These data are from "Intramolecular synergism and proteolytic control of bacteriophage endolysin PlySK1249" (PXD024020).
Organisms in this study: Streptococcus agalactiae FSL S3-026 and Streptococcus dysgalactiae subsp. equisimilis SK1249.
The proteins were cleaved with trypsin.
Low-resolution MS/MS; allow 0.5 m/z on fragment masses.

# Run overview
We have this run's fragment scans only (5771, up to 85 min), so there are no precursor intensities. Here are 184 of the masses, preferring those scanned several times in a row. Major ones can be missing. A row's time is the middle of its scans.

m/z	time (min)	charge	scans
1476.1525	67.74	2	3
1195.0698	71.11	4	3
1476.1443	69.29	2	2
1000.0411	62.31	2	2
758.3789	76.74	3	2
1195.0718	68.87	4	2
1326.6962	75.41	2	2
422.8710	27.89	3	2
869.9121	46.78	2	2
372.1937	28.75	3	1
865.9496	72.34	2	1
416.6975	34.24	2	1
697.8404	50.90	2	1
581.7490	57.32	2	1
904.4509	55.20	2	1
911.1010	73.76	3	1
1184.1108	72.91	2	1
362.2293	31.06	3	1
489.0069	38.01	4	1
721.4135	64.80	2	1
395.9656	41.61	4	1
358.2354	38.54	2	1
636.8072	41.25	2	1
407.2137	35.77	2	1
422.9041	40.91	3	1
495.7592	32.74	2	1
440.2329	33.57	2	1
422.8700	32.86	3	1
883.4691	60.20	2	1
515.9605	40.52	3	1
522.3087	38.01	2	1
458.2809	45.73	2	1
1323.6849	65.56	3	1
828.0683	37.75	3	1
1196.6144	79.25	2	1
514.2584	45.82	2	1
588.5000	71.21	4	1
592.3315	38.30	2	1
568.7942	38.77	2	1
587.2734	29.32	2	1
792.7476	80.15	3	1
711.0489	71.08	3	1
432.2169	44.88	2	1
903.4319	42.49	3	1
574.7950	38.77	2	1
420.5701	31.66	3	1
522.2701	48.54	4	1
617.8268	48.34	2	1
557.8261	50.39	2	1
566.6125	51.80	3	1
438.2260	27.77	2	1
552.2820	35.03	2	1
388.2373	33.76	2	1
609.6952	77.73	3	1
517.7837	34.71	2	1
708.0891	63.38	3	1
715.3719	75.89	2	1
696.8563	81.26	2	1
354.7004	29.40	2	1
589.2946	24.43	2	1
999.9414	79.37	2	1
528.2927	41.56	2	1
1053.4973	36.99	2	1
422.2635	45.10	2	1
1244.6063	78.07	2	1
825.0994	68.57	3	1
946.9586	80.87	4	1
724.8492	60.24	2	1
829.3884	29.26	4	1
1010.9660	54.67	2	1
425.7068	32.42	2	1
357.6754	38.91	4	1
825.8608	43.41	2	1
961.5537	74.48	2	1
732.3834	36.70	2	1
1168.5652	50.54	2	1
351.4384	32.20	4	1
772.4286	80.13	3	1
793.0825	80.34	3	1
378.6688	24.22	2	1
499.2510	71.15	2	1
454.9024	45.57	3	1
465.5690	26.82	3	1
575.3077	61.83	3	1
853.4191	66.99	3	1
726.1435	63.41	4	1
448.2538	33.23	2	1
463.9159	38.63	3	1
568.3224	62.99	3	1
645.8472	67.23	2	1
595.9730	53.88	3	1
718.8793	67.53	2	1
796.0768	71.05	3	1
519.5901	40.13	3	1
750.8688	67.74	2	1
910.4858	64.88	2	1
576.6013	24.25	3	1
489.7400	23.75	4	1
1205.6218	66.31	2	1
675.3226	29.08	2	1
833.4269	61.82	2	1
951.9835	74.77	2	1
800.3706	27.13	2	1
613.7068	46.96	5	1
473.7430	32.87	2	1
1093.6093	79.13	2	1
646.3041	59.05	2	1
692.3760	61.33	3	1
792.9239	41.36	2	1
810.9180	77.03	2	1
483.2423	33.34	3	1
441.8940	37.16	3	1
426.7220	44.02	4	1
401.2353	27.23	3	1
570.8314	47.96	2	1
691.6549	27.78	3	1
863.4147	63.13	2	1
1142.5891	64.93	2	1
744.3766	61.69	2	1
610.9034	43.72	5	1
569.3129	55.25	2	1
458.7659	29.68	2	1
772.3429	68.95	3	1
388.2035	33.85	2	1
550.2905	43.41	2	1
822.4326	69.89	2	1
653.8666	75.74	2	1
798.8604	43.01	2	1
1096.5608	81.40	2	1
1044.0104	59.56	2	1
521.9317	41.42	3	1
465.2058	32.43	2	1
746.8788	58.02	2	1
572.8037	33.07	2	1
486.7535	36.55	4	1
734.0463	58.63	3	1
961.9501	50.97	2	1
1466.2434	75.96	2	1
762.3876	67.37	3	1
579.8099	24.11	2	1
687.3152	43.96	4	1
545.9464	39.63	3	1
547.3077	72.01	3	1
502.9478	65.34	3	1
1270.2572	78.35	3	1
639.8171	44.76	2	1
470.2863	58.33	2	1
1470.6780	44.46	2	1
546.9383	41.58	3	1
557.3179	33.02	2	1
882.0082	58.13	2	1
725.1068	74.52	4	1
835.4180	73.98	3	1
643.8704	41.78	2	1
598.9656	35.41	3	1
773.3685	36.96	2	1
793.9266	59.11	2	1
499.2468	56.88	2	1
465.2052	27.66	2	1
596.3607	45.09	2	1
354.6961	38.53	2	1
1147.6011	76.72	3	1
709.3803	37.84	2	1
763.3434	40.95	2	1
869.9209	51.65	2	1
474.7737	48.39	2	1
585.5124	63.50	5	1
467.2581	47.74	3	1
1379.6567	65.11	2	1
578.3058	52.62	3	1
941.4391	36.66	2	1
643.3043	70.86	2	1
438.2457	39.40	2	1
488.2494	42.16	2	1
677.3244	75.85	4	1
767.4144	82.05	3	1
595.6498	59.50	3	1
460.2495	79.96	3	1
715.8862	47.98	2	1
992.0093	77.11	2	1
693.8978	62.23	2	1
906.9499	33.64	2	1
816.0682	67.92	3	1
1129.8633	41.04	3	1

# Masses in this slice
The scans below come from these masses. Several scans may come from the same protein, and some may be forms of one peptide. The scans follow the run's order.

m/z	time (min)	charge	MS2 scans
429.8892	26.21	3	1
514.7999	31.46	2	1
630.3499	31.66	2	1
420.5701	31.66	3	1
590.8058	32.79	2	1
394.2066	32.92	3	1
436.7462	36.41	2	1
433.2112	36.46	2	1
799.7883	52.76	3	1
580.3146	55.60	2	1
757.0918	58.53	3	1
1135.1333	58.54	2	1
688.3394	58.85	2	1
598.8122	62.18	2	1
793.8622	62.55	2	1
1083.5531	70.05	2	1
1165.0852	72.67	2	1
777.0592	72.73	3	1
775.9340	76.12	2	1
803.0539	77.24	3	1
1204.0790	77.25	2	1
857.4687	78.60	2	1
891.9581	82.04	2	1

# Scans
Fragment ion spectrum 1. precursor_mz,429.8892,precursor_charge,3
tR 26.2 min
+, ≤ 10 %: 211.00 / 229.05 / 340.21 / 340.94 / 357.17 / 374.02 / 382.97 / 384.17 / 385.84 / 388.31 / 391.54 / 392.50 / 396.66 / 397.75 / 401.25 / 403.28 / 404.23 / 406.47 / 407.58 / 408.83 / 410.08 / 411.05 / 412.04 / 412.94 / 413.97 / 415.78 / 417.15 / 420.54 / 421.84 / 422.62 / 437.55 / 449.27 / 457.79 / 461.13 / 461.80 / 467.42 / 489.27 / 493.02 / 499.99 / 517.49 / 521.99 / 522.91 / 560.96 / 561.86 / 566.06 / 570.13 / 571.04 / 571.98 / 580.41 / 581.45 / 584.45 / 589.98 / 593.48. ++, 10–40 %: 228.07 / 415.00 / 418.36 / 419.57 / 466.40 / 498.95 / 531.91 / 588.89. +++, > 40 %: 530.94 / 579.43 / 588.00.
Ions assigned: y4 489.27; y8^2 466.40; y9^2 530.94; y10^2 588.00; b2 228.07; y9-H2O^2 521.99
Suggested sequence: INEGQEKDLNK (fairly confident, 85%)
From: ABC transporter substrate-binding protein (WA04_08645, A0A837KYM0)

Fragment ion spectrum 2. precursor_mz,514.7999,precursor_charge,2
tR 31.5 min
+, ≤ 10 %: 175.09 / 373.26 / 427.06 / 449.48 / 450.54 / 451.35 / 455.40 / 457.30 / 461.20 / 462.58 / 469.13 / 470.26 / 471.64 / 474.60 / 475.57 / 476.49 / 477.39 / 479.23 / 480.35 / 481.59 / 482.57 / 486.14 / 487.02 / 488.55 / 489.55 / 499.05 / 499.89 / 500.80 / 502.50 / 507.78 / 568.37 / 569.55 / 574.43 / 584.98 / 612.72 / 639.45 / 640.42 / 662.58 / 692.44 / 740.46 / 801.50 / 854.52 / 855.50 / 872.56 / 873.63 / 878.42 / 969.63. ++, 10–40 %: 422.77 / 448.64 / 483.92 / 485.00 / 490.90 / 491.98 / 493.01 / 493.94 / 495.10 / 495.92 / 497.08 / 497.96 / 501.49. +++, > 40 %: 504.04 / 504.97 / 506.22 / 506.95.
Ions assigned: y1 175.09; y4 461.20; y5 574.43; y7 801.50; y8 872.56; b4 455.40; b5 568.37; b6 639.45; b7 740.46; b8 854.52; y3-NH3 373.26; p-H2O^2 506.22; b5 M+1 569.55; b6 M+1 640.42; y8 M+1 873.63
Suggested sequence: RALNLATNR (confident, 99%)
From: ABC transporter substrate-binding protein (WA04_08645, A0A837KYM0)

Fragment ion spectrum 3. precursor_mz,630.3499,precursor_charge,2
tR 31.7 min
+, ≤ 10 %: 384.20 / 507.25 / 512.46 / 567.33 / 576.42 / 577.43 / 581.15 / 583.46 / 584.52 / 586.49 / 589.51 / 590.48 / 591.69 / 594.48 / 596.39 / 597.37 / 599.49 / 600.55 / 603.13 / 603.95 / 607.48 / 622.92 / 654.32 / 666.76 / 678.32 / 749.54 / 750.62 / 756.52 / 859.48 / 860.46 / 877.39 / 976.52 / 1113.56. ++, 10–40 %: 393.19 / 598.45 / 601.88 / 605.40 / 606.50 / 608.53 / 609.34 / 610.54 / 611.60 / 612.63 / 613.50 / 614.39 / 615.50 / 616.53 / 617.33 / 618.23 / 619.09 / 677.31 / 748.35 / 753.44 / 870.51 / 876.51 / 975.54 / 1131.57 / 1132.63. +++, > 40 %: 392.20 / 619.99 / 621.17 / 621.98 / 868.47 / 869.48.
Ions assigned: y4 392.20; y5 507.25; y7 677.31; y8 748.35; y9 876.51; y10 975.54; y12 1131.57; b4 384.20; b6 583.46; b7 654.32; b8 753.44; b9 868.47; y9-NH3 859.48; p-H2O^2 621.17; y4 M+1 393.19; y7 M+1 678.32; y8 M+1 749.54; b9 M+1 869.48; y9 M+1 877.39; y10 M+1 976.52; y12 M+1 1132.63
Suggested sequence: KGVVQAAVDTGSK (confident, 99%)
From: ABC transporter substrate-binding protein (WA04_08645, A0A837KYM0)

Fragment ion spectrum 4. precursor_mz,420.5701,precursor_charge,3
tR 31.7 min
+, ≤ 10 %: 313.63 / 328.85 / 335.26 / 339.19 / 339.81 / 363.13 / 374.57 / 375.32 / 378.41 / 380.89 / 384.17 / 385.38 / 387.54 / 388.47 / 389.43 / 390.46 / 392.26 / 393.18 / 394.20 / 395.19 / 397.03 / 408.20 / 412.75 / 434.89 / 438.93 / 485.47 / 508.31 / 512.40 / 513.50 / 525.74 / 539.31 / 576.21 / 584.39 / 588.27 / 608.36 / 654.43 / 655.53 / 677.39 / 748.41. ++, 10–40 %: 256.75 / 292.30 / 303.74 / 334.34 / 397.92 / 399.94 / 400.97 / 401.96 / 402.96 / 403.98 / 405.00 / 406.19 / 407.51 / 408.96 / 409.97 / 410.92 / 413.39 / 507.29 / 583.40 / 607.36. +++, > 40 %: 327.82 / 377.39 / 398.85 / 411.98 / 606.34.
The same neutral mass as scan 3, in a different charge state and at about the same time. The peaks in common include that scan's b4, b6, b7, y4, y5, y7 and y8.
Ions assigned: y4 392.26; y5 507.29; y6 606.34; y6^2 303.74; y7 677.39; y7^2 339.19; y8 748.41; y9^2 438.93; b4 384.17; b5 512.40; b5^2 256.75; b6 583.40; b6^2 292.30; b7 654.43; b7^2 327.82; b8^2 377.39; b9^2 434.89; y5 M+1 508.31; b6 M+1 584.39; y6 M+1 607.36; b7 M+1 655.53
Suggested sequence: KGVVQAAVDTGSK (confident, 99%)
From: ABC transporter substrate-binding protein (WA04_08645, A0A837KYM0)

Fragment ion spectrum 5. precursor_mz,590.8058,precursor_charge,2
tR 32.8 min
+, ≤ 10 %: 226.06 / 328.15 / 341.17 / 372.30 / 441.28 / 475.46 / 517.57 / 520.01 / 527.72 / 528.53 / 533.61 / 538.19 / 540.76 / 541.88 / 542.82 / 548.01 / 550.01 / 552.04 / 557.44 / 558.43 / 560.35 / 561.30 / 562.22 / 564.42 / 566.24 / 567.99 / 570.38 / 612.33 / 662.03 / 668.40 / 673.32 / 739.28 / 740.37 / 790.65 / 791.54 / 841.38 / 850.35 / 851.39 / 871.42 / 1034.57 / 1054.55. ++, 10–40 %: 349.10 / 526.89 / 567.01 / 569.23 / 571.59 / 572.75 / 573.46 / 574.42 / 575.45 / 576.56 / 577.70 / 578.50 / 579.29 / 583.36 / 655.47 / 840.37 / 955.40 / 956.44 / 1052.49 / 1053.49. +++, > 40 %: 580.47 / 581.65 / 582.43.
Ions assigned: y3 441.28; y4 569.23; y5 668.40; y6 739.28; y7 840.37; y8 955.40; y9 1052.49; y9^2 526.89; b2 226.06; b3 341.17; b6 612.33; b7 740.37; b8 871.42; p-H2O^2 581.65; y7 M+1 841.38; y8 M+1 956.44; y9 M+1 1053.49
Suggested sequence: KPDTAVQMYK (confident, 99%)
From: ABC transporter substrate-binding protein (WA04_08645, A0A837KYM0)

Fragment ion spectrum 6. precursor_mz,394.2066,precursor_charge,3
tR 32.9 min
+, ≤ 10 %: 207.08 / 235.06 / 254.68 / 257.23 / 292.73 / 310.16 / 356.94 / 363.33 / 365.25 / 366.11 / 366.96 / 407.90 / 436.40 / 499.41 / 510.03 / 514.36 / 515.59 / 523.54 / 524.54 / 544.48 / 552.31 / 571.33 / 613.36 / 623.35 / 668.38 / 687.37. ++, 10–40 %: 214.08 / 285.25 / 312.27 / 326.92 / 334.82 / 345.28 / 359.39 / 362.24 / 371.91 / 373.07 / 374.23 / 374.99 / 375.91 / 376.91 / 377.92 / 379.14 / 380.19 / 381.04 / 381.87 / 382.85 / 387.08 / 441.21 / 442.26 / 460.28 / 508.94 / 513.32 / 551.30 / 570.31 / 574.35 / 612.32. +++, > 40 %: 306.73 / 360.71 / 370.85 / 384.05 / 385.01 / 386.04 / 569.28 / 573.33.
The same neutral mass as scan 5, in a different charge state and at about the same time. Recurring here: scan 5's b6, y3, y4 and y5.
Ions assigned: y2 310.16; y3 441.21; y4 569.28; y4^2 285.25; y5 668.38; y5^2 334.82; b5 513.32; b5^2 257.23; b6 612.32; b6^2 306.73; b7^2 370.85; b8^2 436.40; y4-H2O 551.30; b9-H2O^2 508.94; b5 M+1 514.36; y4 M+1 570.31; b6 M+1 613.36
Suggested sequence: KPDTAVQMYK (confident, 99%)
From: ABC transporter substrate-binding protein (WA04_08645, A0A837KYM0)

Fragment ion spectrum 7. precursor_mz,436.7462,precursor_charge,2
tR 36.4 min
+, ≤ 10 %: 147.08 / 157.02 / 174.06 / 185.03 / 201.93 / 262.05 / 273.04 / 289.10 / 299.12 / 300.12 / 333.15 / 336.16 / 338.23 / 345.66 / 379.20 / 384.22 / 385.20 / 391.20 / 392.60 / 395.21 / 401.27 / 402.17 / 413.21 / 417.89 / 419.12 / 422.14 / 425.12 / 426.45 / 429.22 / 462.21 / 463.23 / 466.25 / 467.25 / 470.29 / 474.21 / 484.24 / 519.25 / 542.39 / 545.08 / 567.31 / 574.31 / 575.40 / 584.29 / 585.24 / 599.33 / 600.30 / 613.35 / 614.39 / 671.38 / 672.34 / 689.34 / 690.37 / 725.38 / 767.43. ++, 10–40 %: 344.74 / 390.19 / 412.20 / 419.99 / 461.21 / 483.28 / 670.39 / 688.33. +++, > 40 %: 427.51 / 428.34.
Compared with scan 2, the neutral mass is about 156.11 Da lighter. Recurring here: that scan's y4 and y5. Moved by the same mass: scan 2's b4 to 299.12 (b3 here), b5 to 412.20 (b4 here), b6 to 483.28 (b5 here), b7 to 584.29 (b6 here).
Ions assigned: y2 289.10; y3 390.19; y4 461.21; y5 574.31; y6 688.33; y6^2 344.74; y7^2 401.27; b2 185.03; b3 299.12; b4 412.20; b5 483.28; b6 584.29; b5-NH3 466.25; a4 384.22; a7 or y6-H2O 670.39; p-H2O^2 427.51; y3 M+1 391.20; b4 M+1 413.21; y4 M+1 462.21; b5 M+1 484.24; y5 M+1 575.40; b6 M+1 585.24; y6 M+1 689.34
Suggested sequence: ALNLATNR (fairly confident, 90%)
From: ABC transporter substrate-binding protein (WA04_08645, A0A837KYM0)

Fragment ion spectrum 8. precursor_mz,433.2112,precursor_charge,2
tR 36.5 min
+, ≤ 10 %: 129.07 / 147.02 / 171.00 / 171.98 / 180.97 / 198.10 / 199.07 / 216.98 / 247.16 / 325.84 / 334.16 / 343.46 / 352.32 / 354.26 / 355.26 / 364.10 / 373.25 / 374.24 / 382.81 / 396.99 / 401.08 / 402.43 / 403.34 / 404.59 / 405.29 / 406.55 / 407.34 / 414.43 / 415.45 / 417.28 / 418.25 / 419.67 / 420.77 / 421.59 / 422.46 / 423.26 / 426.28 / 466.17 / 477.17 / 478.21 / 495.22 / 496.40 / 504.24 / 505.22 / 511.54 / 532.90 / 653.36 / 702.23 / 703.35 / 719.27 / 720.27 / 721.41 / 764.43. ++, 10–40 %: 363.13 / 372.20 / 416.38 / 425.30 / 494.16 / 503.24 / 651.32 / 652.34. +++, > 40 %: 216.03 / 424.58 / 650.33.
Ions assigned: y1 147.02; y3 372.20; y4 503.24; y5 650.33; y6 764.43; b2 216.03; b3 363.13; b4 494.16; b6 719.27; y3-NH3 355.26; b2-NH3 199.07; b4-NH3 477.17; b6-NH3 702.23; a4 466.17; p-H2O^2 424.58; b3 M+1 364.10; y3 M+1 373.25; b4-NH3 M+1 478.21; b4 M+1 495.22; y4 M+1 504.24; y5 M+1 651.32; b6 M+1 720.27
Suggested sequence: TNFMPQK (fairly confident, 90%)
From: ABC transporter substrate-binding protein (WA04_08645, A0A837KYM0)

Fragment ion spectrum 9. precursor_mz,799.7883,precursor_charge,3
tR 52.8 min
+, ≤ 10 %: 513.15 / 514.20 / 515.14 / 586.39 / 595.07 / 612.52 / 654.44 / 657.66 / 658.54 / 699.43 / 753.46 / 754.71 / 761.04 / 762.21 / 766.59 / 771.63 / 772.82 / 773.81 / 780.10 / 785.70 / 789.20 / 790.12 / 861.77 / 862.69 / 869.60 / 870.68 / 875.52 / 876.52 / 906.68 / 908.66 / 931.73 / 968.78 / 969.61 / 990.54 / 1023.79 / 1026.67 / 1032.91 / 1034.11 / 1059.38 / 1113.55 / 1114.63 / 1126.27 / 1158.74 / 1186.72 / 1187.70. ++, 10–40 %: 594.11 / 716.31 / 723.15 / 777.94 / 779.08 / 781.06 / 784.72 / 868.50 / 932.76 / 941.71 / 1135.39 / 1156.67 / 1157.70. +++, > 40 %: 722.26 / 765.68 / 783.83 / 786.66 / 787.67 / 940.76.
Relative to scan 3, the neutral mass is about 1137.66 Da heavier. Recurring here: that scan's b7, b8 and b9.
Ions assigned: y6 586.39; y9 875.52; y12 1156.67; y16^2 765.68; y24^2 1135.39; b7 654.44; b8 753.46; b9 868.50; b10 969.61; b11 1026.67; b12 1113.55; b19^2 906.68; b22^2 1034.11; b9 M+1 869.60; y9 M+1 876.52; b12 M+1 1114.63; y12 M+1 1157.70
Suggested sequence: KGVVQAAVDTGSKPAIAFAPTGLAK (confident, 99%)
From: ABC transporter substrate-binding protein (WA04_08645, A0A837KYM0)

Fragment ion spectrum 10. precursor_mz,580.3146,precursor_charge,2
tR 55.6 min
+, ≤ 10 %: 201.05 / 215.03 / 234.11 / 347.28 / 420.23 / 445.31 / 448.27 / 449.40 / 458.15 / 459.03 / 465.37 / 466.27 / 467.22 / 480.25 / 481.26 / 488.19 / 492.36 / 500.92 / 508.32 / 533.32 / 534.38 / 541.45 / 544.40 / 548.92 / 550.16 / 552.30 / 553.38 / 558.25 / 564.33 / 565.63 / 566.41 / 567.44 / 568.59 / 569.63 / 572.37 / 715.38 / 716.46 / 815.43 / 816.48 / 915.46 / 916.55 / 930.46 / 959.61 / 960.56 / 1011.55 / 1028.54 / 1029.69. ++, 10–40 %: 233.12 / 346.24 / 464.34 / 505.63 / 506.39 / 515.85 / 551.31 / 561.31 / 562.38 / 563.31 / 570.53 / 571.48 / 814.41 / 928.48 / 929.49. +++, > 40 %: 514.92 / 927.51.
Ions assigned: y2 233.12; y3 346.24; y4 445.31; y5 544.40; y9 959.61; y9^2 480.25; b2 201.05; b5 488.19; b7 715.38; b8 814.41; b9 927.51; b9^2 464.34; b10 1028.54; b10^2 514.92; b10-NH3 1011.55; p-H2O^2 571.48; b7 M+1 716.46; b8 M+1 815.43; b9 M+1 928.48; y9 M+1 960.56; b10 M+1 1029.69
Suggested sequence: AEGDDKVVITL (confident, 99%)
From: ABC transporter substrate-binding protein (WA04_08645, A0A837KYM0)

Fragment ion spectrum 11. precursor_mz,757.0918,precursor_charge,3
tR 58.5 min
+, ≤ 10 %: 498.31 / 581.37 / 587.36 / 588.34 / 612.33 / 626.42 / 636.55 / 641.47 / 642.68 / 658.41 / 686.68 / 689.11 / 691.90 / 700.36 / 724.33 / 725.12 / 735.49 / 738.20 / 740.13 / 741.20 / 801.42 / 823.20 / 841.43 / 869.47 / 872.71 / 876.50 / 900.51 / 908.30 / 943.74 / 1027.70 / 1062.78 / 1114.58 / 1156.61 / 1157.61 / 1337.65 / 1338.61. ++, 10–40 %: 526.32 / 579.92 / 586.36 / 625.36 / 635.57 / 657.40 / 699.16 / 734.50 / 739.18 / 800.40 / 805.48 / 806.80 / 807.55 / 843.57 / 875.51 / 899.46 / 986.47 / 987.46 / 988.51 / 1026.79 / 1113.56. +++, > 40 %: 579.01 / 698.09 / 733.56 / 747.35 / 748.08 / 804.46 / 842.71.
Relative to scan 9, the neutral mass is about 128.09 Da lighter. The peaks in common include scan 9's y6, y9 and y12. Shifted by that mass, divided by the ion's charge: that scan's b7 to 526.32 (b6 here), b8 to 625.36 (b7 here), b10 to 841.43 (b9 here), b19^2 to 842.71 (b18^2 here).
Ions assigned: y6 586.36; y7 657.40; y8 804.46; y9 875.51; y12 1156.61; y12^2 579.01; y18^2 872.71; y20^2 943.74; b6 526.32; b7 625.36; b9 841.43; b12 1113.56; b14^2 641.47; b15^2 698.09; b16^2 733.56; b17^2 806.80; b18^2 842.71; b22^2 1026.79; a6 498.31; y19-NH3^2 or y19-H2O^2 899.46; y6 M+1 587.36; b7 M+1 626.42; y7 M+1 658.41; y8 M+1 805.48; y9 M+1 876.50; b12 M+1 1114.58; y12 M+1 1157.61
Suggested sequence: GVVQAAVDTGSKPAIAFAPTGLAK (confident, 99%)
From: ABC transporter substrate-binding protein (WA04_08645, A0A837KYM0)

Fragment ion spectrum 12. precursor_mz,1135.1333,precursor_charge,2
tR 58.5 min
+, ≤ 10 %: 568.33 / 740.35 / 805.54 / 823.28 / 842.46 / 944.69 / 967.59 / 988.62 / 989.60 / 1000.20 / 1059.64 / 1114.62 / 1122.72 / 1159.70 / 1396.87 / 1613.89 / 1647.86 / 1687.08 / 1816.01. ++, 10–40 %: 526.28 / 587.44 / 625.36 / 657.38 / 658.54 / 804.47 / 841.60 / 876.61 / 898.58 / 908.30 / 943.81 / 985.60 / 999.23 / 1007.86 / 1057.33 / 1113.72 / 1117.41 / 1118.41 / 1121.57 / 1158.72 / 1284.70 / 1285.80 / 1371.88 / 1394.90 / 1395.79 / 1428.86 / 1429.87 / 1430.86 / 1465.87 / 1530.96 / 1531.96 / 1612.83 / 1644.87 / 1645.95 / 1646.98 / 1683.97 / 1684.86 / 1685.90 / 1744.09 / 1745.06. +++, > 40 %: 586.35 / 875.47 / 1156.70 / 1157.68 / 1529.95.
The same neutral mass as scan 11, at another charge and at about the same time. Shared peaks include that scan's b7, b12, y6, y7, y8, y9, y12 and y20^2.
Ions assigned: y6 586.35; y7 657.38; y8 804.47; y9 875.47; y10 988.62; y11 1059.64; y12 1156.70; y13 1284.70; y14 1371.88; y15 1428.86; y16 1529.95; y17 1644.87; y18 1744.09; y19^2 908.30; y20^2 943.81; y22^2 1057.33; b6 526.28; b7 625.36; b8 740.35; b10 898.58; b11 985.60; b12 1113.72; b15 1394.90; b16 1465.87; b17 1612.83; b18 1683.97; y6-H2O 568.33; b11-H2O 967.59; y17^2 or b9-H2O 823.28; y6 M+1 587.44; y7 M+1 658.54; y8 M+1 805.54; y9 M+1 876.61; b12 M+1 1114.62; y12 M+1 1157.68; y13 M+1 1285.80; b15 M+1 1395.79; y15 M+1 1429.87; y16 M+1 1530.96; b17 M+1 1613.89; y17 M+1 1645.95; b18 M+1 1684.86; y18 M+1 1745.06
Suggested sequence: GVVQAAVDTGSKPAIAFAPTGLAK (confident, 99%)
From: ABC transporter substrate-binding protein (WA04_08645, A0A837KYM0)

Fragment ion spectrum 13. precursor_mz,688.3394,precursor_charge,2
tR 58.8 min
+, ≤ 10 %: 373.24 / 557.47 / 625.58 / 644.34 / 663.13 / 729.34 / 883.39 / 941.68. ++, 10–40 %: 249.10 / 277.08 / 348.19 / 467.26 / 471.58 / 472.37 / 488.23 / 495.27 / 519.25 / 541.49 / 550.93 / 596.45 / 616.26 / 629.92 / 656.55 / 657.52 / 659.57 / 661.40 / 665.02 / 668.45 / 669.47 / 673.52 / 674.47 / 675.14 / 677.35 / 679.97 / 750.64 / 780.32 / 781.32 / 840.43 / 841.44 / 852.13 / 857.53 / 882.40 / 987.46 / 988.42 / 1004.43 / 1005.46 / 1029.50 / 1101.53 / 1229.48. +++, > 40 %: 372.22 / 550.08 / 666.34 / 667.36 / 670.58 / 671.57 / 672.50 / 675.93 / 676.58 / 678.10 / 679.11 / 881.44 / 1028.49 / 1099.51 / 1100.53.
Against scan 8, this peptide measures about 510.26 Da heavier. Recurring here: scan 8's y3. Shifted by that mass: that scan's b4 to 1004.43 (b8 here), b6 to 1229.48 (b10 here).
Ions assigned: y3 372.22; y4 519.25; y5 666.34; y6 780.32; y7 881.44; y8 1028.49; y9 1099.51; b2 277.08; b3 348.19; b4 495.27; b5 596.45; b7 857.53; b8 1004.43; b10 1229.48; b7-NH3 840.43; b8-NH3 987.46; a2 249.10; a4 467.26; y3 M+1 373.24; y6 M+1 781.32; y7 M+1 882.40; b8-NH3 M+1 988.42; b8 M+1 1005.46; y8 M+1 1029.50; y9 M+1 1100.53
Suggested sequence: YLAFTNFM(ox)PQK (confident, 99%)
From: ABC transporter substrate-binding protein (WA04_08645, A0A837KYM0)

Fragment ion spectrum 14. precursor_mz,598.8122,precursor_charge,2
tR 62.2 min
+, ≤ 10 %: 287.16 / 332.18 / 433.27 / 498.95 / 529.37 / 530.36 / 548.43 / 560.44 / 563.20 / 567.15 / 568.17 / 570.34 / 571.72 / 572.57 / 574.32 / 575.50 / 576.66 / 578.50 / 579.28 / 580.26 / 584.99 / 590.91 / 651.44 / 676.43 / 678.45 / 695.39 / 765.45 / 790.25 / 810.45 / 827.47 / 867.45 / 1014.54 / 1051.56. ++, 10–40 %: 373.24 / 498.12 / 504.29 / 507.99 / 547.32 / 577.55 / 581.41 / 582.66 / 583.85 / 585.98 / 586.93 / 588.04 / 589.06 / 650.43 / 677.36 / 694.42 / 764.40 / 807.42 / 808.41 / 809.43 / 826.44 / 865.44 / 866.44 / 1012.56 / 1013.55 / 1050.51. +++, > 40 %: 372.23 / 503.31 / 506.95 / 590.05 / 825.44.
Compared with scan 8, the neutral mass is about 331.20 Da heavier. The peaks in common include that scan's y3, y4, y5 and y6. Shifted by that mass: scan 8's b2 to 547.32 (b5 here), b3 to 694.42 (b6 here), b4 to 825.44 (b7 here), b6 to 1050.51 (b9 here).
Ions assigned: y3 372.23; y4 503.31; y5 650.43; y6 764.40; y7 865.44; y8 1012.56; y8^2 506.95; b3 332.18; b4 433.27; b5 547.32; b6 694.42; b7 825.44; b9 1050.51; b5-H2O 529.37; b5-NH3 530.36; b6-H2O 676.43; b6-NH3 677.36; b7-H2O 807.42; b7-NH3 808.41; p-H2O^2 590.05; y3 M+1 373.24; y4 M+1 504.29; y5 M+1 651.44; b6-NH3 M+1 678.45; b6 M+1 695.39; y6 M+1 765.45; b7-NH3 M+1 809.43; b7 M+1 826.44; y7 M+1 866.44; y8 M+1 1013.55; b9 M+1 1051.56
Suggested sequence: LAFTNFMPQK (confident, 99%)
From: ABC transporter substrate-binding protein (WA04_08645, A0A837KYM0)

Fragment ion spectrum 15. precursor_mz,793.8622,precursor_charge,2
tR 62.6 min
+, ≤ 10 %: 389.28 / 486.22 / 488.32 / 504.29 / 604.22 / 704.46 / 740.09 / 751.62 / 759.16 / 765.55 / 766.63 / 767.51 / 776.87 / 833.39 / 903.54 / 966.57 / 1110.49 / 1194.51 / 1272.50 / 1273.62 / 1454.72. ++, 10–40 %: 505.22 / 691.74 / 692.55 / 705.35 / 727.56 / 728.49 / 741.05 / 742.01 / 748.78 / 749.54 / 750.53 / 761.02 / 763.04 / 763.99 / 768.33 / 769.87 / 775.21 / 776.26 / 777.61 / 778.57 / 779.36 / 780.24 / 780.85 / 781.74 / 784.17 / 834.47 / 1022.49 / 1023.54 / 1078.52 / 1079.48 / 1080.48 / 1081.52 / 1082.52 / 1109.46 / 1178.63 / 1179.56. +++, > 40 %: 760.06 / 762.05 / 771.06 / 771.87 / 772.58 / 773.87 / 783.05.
Ions assigned: y4 505.22; y6 705.35; y9 1022.49; y10 1109.46; y11 1272.50; b10 1082.52; b9-NH3 966.57; b11-NH3 1194.51; y9 M+1 1023.54; y10 M+1 1110.49; y11 M+1 1273.62
Suggested sequence: NTVYSGPYTVEGWN (leaning, 80%)
From: ABC transporter substrate-binding protein (WA04_08645, A0A837KYM0), if the peptide is right

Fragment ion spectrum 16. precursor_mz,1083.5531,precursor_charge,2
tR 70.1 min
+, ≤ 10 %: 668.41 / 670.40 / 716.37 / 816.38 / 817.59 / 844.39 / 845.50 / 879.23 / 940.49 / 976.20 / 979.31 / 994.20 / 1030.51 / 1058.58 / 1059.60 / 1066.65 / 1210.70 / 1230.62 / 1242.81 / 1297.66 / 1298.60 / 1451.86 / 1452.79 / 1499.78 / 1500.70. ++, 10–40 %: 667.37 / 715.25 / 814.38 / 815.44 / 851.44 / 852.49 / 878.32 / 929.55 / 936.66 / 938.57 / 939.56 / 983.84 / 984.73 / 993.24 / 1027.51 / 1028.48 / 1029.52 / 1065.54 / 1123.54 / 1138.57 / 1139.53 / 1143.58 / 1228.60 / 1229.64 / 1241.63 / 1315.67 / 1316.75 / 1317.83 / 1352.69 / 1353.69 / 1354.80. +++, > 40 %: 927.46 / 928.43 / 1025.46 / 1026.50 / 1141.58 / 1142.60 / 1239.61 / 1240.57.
Compared with scan 10, the neutral mass is about 1006.48 Da heavier. Recurring here: scan 10's b7, b8, b9 and b10. Moved by the same mass: scan 10's y2 to 1239.61 (y11 here), y3 to 1352.69 (y12 here), y4 to 1451.86 (y13 here).
Ions assigned: y5 667.37; y7 851.44; y8 938.57; y9 1025.46; y10 1138.57; y11 1239.61; y12 1352.69; y13 1451.86; b7 715.25; b8 814.38; b9 927.46; b10 1028.48; b11 1141.58; b12 1228.60; b13 1315.67; b15 1499.78; b18^2 936.66; b19^2 993.24; b11-H2O 1123.54; b12-H2O 1210.70; b13-H2O 1297.66; y5 M+1 668.41; b7 M+1 716.37; b8 M+1 815.44; y7 M+1 852.49; b9 M+1 928.43; y8 M+1 939.56; y9 M+1 1026.50; b10 M+1 1029.52; y10 M+1 1139.53; b11 M+1 1142.60; b12 M+1 1229.64; y11 M+1 1240.57; y12 M+1 1353.69; b15 M+1 1500.70
Suggested sequence: AEGDDKVVITLSSPSPQFIY (confident, 99%)
From: ABC transporter substrate-binding protein (WA04_08645, A0A837KYM0)

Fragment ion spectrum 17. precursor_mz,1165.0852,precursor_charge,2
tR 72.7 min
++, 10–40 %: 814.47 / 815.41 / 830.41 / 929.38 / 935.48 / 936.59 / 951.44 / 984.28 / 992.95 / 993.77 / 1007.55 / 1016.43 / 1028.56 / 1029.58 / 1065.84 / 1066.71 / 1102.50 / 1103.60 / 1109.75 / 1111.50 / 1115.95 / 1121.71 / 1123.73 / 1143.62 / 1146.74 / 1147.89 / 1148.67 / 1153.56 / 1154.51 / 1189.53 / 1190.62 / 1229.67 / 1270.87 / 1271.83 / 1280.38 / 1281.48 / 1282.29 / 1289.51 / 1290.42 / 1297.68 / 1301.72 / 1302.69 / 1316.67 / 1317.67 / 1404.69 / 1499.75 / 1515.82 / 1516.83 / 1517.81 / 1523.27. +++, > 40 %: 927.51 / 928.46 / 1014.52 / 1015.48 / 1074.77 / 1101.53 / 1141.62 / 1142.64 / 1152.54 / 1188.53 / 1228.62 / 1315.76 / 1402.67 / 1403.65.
Compared with scan 16, this peptide measures about 163.06 Da heavier. Recurring here: scan 16's b8, b9, b10, b11, b12, b13 and b15. Shifted by that mass, divided by the ion's charge: scan 16's b19^2 to 1074.77 (b20^2 here), y5 to 830.41 (y6 here), y7 to 1014.52 (y8 here), y8 to 1101.53 (y9 here), y9 to 1188.53 (y10 here).
Ions assigned: y6 830.41; y8 1014.52; y9 1101.53; y10 1188.53; y11 1301.72; y12 1402.67; y13 1515.82; b8 814.47; b9 927.51; b10 1028.56; b11 1141.62; b12 1228.62; b13 1315.76; b15 1499.75; b20^2 1074.77; b13-H2O 1297.68; b8 M+1 815.41; b9 M+1 928.46; b10 M+1 1029.58; y9 M+1 1102.50; b11 M+1 1142.64; y10 M+1 1189.53; b12 M+1 1229.67; y11 M+1 1302.69; b13 M+1 1316.67; y12 M+1 1403.65; y13 M+1 1516.83
Suggested sequence: AEGDDKVVITLSSPSPQFIYY (confident, 99%)
From: ABC transporter substrate-binding protein (WA04_08645, A0A837KYM0)

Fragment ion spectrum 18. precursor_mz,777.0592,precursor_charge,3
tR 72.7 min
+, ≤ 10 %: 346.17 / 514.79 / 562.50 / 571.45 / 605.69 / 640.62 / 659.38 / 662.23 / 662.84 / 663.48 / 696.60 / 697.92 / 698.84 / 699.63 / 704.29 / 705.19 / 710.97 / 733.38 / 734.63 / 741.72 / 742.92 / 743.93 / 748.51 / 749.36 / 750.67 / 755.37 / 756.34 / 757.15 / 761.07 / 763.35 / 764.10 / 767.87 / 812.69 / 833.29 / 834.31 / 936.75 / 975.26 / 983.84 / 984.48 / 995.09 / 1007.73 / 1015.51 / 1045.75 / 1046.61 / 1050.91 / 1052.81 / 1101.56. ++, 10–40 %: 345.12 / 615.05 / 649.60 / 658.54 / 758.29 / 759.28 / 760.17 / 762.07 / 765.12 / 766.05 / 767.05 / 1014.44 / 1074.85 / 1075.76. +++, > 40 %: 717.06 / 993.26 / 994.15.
The same neutral mass as scan 17, in a different charge state and at about the same time. Shared peaks include scan 17's b20^2, y8 and y9.
Ions assigned: y2 345.12; y5 733.38; y8 1014.44; y9 1101.56; b10^2 514.79; b11^2 571.45; b12^2 615.05; b13^2 658.54; b19^2 993.26; b20^2 1074.85; b13-H2O^2 649.60; b14-H2O^2 697.92; y8 M+1 1015.51
Suggested sequence: AEGDDKVVITLSSPSPQFIYY (confident, 99%)
From: ABC transporter substrate-binding protein (WA04_08645, A0A837KYM0)

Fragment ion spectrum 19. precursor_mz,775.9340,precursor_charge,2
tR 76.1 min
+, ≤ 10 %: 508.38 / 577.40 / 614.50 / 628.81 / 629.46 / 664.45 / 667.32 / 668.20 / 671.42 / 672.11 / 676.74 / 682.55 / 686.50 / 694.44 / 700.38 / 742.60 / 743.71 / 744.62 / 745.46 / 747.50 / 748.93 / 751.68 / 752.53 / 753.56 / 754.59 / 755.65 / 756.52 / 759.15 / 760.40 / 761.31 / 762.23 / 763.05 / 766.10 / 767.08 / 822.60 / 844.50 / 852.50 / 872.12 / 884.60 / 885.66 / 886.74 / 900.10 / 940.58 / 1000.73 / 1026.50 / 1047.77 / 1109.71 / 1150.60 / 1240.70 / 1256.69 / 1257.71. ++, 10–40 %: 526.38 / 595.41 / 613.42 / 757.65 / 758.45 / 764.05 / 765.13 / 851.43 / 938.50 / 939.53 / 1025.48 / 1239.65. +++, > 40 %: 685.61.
Against scan 16, this peptide measures about 615.24 Da lighter. Shared peaks include scan 16's y5, y7, y8, y9 and y11. Shifted by that mass: scan 16's b11 to 526.38 (b5 here), b12 to 613.42 (b6 here), b13 to 700.38 (b7 here), b15 to 884.60 (b9 here).
Ions assigned: y5 667.32; y7 851.43; y8 938.50; y9 1025.48; y11 1239.65; b5 526.38; b6 613.42; b7 700.38; b9 884.60; b11 1109.71; b12 1256.69; b5-H2O 508.38; b6-H2O 595.41; b6 M+1 614.50; y7 M+1 852.50; y8 M+1 939.53; y9 M+1 1026.50; y11 M+1 1240.70; b12 M+1 1257.71
Suggested sequence: VVITLSSPSPQFIY (fairly confident, 90%)
From: ABC transporter substrate-binding protein (WA04_08645, A0A837KYM0)

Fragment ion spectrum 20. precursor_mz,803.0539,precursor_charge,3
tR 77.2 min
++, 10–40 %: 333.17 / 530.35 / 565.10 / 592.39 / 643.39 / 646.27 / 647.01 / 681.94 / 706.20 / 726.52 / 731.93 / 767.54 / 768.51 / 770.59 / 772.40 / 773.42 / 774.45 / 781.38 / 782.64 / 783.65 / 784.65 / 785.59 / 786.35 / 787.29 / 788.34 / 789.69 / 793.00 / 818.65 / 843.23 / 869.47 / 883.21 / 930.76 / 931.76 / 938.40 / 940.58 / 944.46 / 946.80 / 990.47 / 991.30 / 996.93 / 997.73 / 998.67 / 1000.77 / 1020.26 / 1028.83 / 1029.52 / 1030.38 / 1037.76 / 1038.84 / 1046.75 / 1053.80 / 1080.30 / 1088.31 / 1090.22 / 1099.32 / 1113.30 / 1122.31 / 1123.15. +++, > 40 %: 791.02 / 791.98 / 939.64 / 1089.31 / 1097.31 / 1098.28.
Ions assigned: y3 333.17; y6 592.39; y8 869.47; y9 997.73; y11^2 646.27; y12^2 681.94; y15^2 818.65; y16^2 883.21; y17^2 939.64; y19^2 1046.75; y20^2 1097.31; b5 530.35; b6 643.39; b7 772.40; b9 944.46; b21-H2O^2 1122.31; b13^2 or y7 706.20; b7 M+1 773.42; y9 M+1 998.67
Suggested sequence: DVTDVLEATTAYMQYNTTGSVK (confident, 99%)
From: ABC transporter substrate-binding protein (WA04_08645, A0A837KYM0)

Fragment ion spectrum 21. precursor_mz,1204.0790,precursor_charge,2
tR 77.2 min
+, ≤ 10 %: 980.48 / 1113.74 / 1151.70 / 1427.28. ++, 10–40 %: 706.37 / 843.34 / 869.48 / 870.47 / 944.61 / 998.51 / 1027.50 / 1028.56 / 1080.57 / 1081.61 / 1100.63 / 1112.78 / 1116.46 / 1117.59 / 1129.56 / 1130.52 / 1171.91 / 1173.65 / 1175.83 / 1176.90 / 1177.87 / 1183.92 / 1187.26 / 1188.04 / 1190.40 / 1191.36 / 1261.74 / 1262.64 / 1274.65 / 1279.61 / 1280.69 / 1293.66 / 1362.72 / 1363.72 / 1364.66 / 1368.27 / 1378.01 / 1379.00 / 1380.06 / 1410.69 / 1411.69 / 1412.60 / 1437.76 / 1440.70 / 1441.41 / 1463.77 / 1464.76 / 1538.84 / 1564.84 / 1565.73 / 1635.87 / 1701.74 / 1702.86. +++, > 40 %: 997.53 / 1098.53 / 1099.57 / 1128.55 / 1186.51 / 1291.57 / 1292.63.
The same neutral mass as scan 20, at another charge and at about the same time. The peaks in common include scan 20's b9, y8 and y9.
Ions assigned: y7 706.37; y8 869.48; y9 997.53; y10 1128.55; y11 1291.57; y12 1362.72; y13 1463.77; y14 1564.84; y15 1635.87; b8 843.34; b9 944.61; b11 1116.46; b12 1279.61; b13 1410.69; b14 1538.84; b15 1701.74; b10-H2O 1027.50; b11-H2O 1098.53; y8 M+1 870.47; y9 M+1 998.51; b10-H2O M+1 1028.56; b11-H2O M+1 1099.57; b11 M+1 1117.59; y10 M+1 1129.56; b12 M+1 1280.69; y11 M+1 1292.63; y12 M+1 1363.72; b13 M+1 1411.69; y13 M+1 1464.76; y14 M+1 1565.73; b15 M+1 1702.86
Suggested sequence: DVTDVLEATTAYMQYNTTGSVK (fairly confident, 90%)
From: ABC transporter substrate-binding protein (WA04_08645, A0A837KYM0)

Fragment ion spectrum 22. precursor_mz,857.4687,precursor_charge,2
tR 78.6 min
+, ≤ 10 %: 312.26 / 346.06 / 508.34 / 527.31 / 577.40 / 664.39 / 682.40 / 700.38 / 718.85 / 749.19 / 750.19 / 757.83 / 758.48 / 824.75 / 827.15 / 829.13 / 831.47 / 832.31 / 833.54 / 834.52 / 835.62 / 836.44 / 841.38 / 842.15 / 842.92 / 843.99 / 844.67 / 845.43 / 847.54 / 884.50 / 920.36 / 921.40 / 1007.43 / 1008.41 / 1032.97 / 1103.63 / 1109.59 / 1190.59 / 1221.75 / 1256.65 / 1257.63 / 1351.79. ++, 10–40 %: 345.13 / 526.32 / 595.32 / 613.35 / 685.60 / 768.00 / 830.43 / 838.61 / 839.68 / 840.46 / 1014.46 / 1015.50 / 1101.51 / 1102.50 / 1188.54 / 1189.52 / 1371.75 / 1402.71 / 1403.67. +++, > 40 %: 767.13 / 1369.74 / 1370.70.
Against scan 19, the neutral mass is about 163.07 Da heavier. The peaks in common include scan 19's b5, b6, b7, b9, b11 and b12. Moved by the same mass: scan 19's y5 to 830.43 (y6 here), y7 to 1014.46 (y8 here), y8 to 1101.51 (y9 here), y9 to 1188.54 (y10 here), y11 to 1402.71 (y12 here).
Ions assigned: y2 345.13; y6 830.43; y8 1014.46; y9 1101.51; y10 1188.54; y12 1402.71; b3 312.26; b5 526.32; b6 613.35; b7 700.38; b9 884.50; b11 1109.59; b12 1256.65; b13 1369.74; b5-H2O 508.34; b6-H2O 595.32; b7-H2O 682.40; b13-H2O 1351.79; b5 M+1 527.31; y6 M+1 831.47; y8 M+1 1015.50; y9 M+1 1102.50; y10 M+1 1189.52; b12 M+1 1257.63; b13 M+1 1370.70; y12 M+1 1403.67
Suggested sequence: VVITLSSPSPQFIYY (fairly confident, 90%)
From: ABC transporter substrate-binding protein (WA04_08645, A0A837KYM0)

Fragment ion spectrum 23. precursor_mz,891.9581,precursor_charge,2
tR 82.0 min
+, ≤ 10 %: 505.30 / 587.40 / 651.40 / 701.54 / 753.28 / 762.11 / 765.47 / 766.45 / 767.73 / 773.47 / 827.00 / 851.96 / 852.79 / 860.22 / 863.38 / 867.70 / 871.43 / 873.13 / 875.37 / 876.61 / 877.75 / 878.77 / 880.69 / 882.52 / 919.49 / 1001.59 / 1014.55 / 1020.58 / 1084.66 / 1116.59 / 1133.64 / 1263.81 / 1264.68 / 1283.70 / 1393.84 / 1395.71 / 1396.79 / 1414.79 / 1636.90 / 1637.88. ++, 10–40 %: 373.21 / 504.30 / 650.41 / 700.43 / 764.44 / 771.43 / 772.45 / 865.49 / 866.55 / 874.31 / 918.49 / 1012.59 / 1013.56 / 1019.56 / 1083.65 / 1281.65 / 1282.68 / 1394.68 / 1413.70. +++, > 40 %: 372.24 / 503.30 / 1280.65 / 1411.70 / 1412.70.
Against scan 14, the neutral mass is about 586.29 Da heavier. The peaks in common include scan 14's y3, y4, y5, y6, y7 and y8. Moved by the same mass: that scan's b3 to 918.49 (b7 here), b4 to 1019.56 (b8 here), b5 to 1133.64 (b9 here), b6 to 1280.65 (b10 here), b7 to 1411.70 (b11 here).
Ions assigned: y3 372.24; y4 503.30; y5 650.41; y6 764.44; y7 865.49; y8 1012.59; y9 1083.65; y12^2 762.11; b4 587.40; b5 700.43; b6 771.43; b7 918.49; b8 1019.56; b9 1133.64; b10 1280.65; b11 1411.70; b13 1636.90; b8-H2O 1001.59; b9-NH3 1116.59; b11-H2O 1393.84; b11-NH3 1394.68; y3 M+1 373.21; y4 M+1 504.30; y5 M+1 651.40; b5 M+1 701.54; y6 M+1 765.47; b6 M+1 772.45; b7 M+1 919.49; y8 M+1 1013.56; b8 M+1 1020.58; y9 M+1 1084.66; b10 M+1 1281.65; b11-NH3 M+1 1395.71; b11 M+1 1412.70; b13 M+1 1637.88
Suggested sequence: FIYYLAFTNFMPQK (fairly confident, 90%)
From: ABC transporter substrate-binding protein (WA04_08645, A0A837KYM0)

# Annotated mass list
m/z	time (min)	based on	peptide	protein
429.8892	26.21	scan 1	INEGQEKDLNK	ABC transporter substrate-binding protein (A0A837KYM0)
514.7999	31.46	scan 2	RALNLATNR	ABC transporter substrate-binding protein (A0A837KYM0)
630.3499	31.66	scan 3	KGVVQAAVDTGSK	ABC transporter substrate-binding protein (A0A837KYM0)
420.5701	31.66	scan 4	KGVVQAAVDTGSK	ABC transporter substrate-binding protein (A0A837KYM0)
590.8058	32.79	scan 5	KPDTAVQMYK	ABC transporter substrate-binding protein (A0A837KYM0)
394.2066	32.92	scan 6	KPDTAVQMYK	ABC transporter substrate-binding protein (A0A837KYM0)
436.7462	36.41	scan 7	ALNLATNR	ABC transporter substrate-binding protein (A0A837KYM0)
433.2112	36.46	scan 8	TNFMPQK	ABC transporter substrate-binding protein (A0A837KYM0)
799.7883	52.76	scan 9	KGVVQAAVDTGSKPAIAFAPTGLAK	ABC transporter substrate-binding protein (A0A837KYM0)
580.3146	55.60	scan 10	AEGDDKVVITL	ABC transporter substrate-binding protein (A0A837KYM0)
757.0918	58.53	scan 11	GVVQAAVDTGSKPAIAFAPTGLAK	ABC transporter substrate-binding protein (A0A837KYM0)
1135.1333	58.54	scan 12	GVVQAAVDTGSKPAIAFAPTGLAK	ABC transporter substrate-binding protein (A0A837KYM0)
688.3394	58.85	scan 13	YLAFTNFM(ox)PQK	ABC transporter substrate-binding protein (A0A837KYM0)
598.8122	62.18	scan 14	LAFTNFMPQK	ABC transporter substrate-binding protein (A0A837KYM0)
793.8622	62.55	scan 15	NTVYSGPYTVEGWN (uncertain)	ABC transporter substrate-binding protein (A0A837KYM0), if the peptide is right
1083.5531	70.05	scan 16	AEGDDKVVITLSSPSPQFIY	ABC transporter substrate-binding protein (A0A837KYM0)
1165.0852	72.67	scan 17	AEGDDKVVITLSSPSPQFIYY	ABC transporter substrate-binding protein (A0A837KYM0)
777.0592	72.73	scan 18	AEGDDKVVITLSSPSPQFIYY	ABC transporter substrate-binding protein (A0A837KYM0)
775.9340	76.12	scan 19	VVITLSSPSPQFIY	ABC transporter substrate-binding protein (A0A837KYM0)
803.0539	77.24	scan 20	DVTDVLEATTAYMQYNTTGSVK	ABC transporter substrate-binding protein (A0A837KYM0)
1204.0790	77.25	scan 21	DVTDVLEATTAYMQYNTTGSVK	ABC transporter substrate-binding protein (A0A837KYM0)
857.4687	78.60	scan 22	VVITLSSPSPQFIYY	ABC transporter substrate-binding protein (A0A837KYM0)
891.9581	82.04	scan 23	FIYYLAFTNFMPQK	ABC transporter substrate-binding protein (A0A837KYM0)

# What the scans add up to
- Scans 1, 2, 3, 4, 5, 6, 7, 8, 9, 10, 11, 12, 13, 14, 16, 17, 18, 19, 20, 21, 22 and 23: 17 peptides of ABC transporter substrate-binding protein (WA04_08645, A0A837KYM0). These scans cover residues 150-160, 165-195, 257-266, 290-311 and 320-353 of its 551 residues. Scan 15 may belong here too.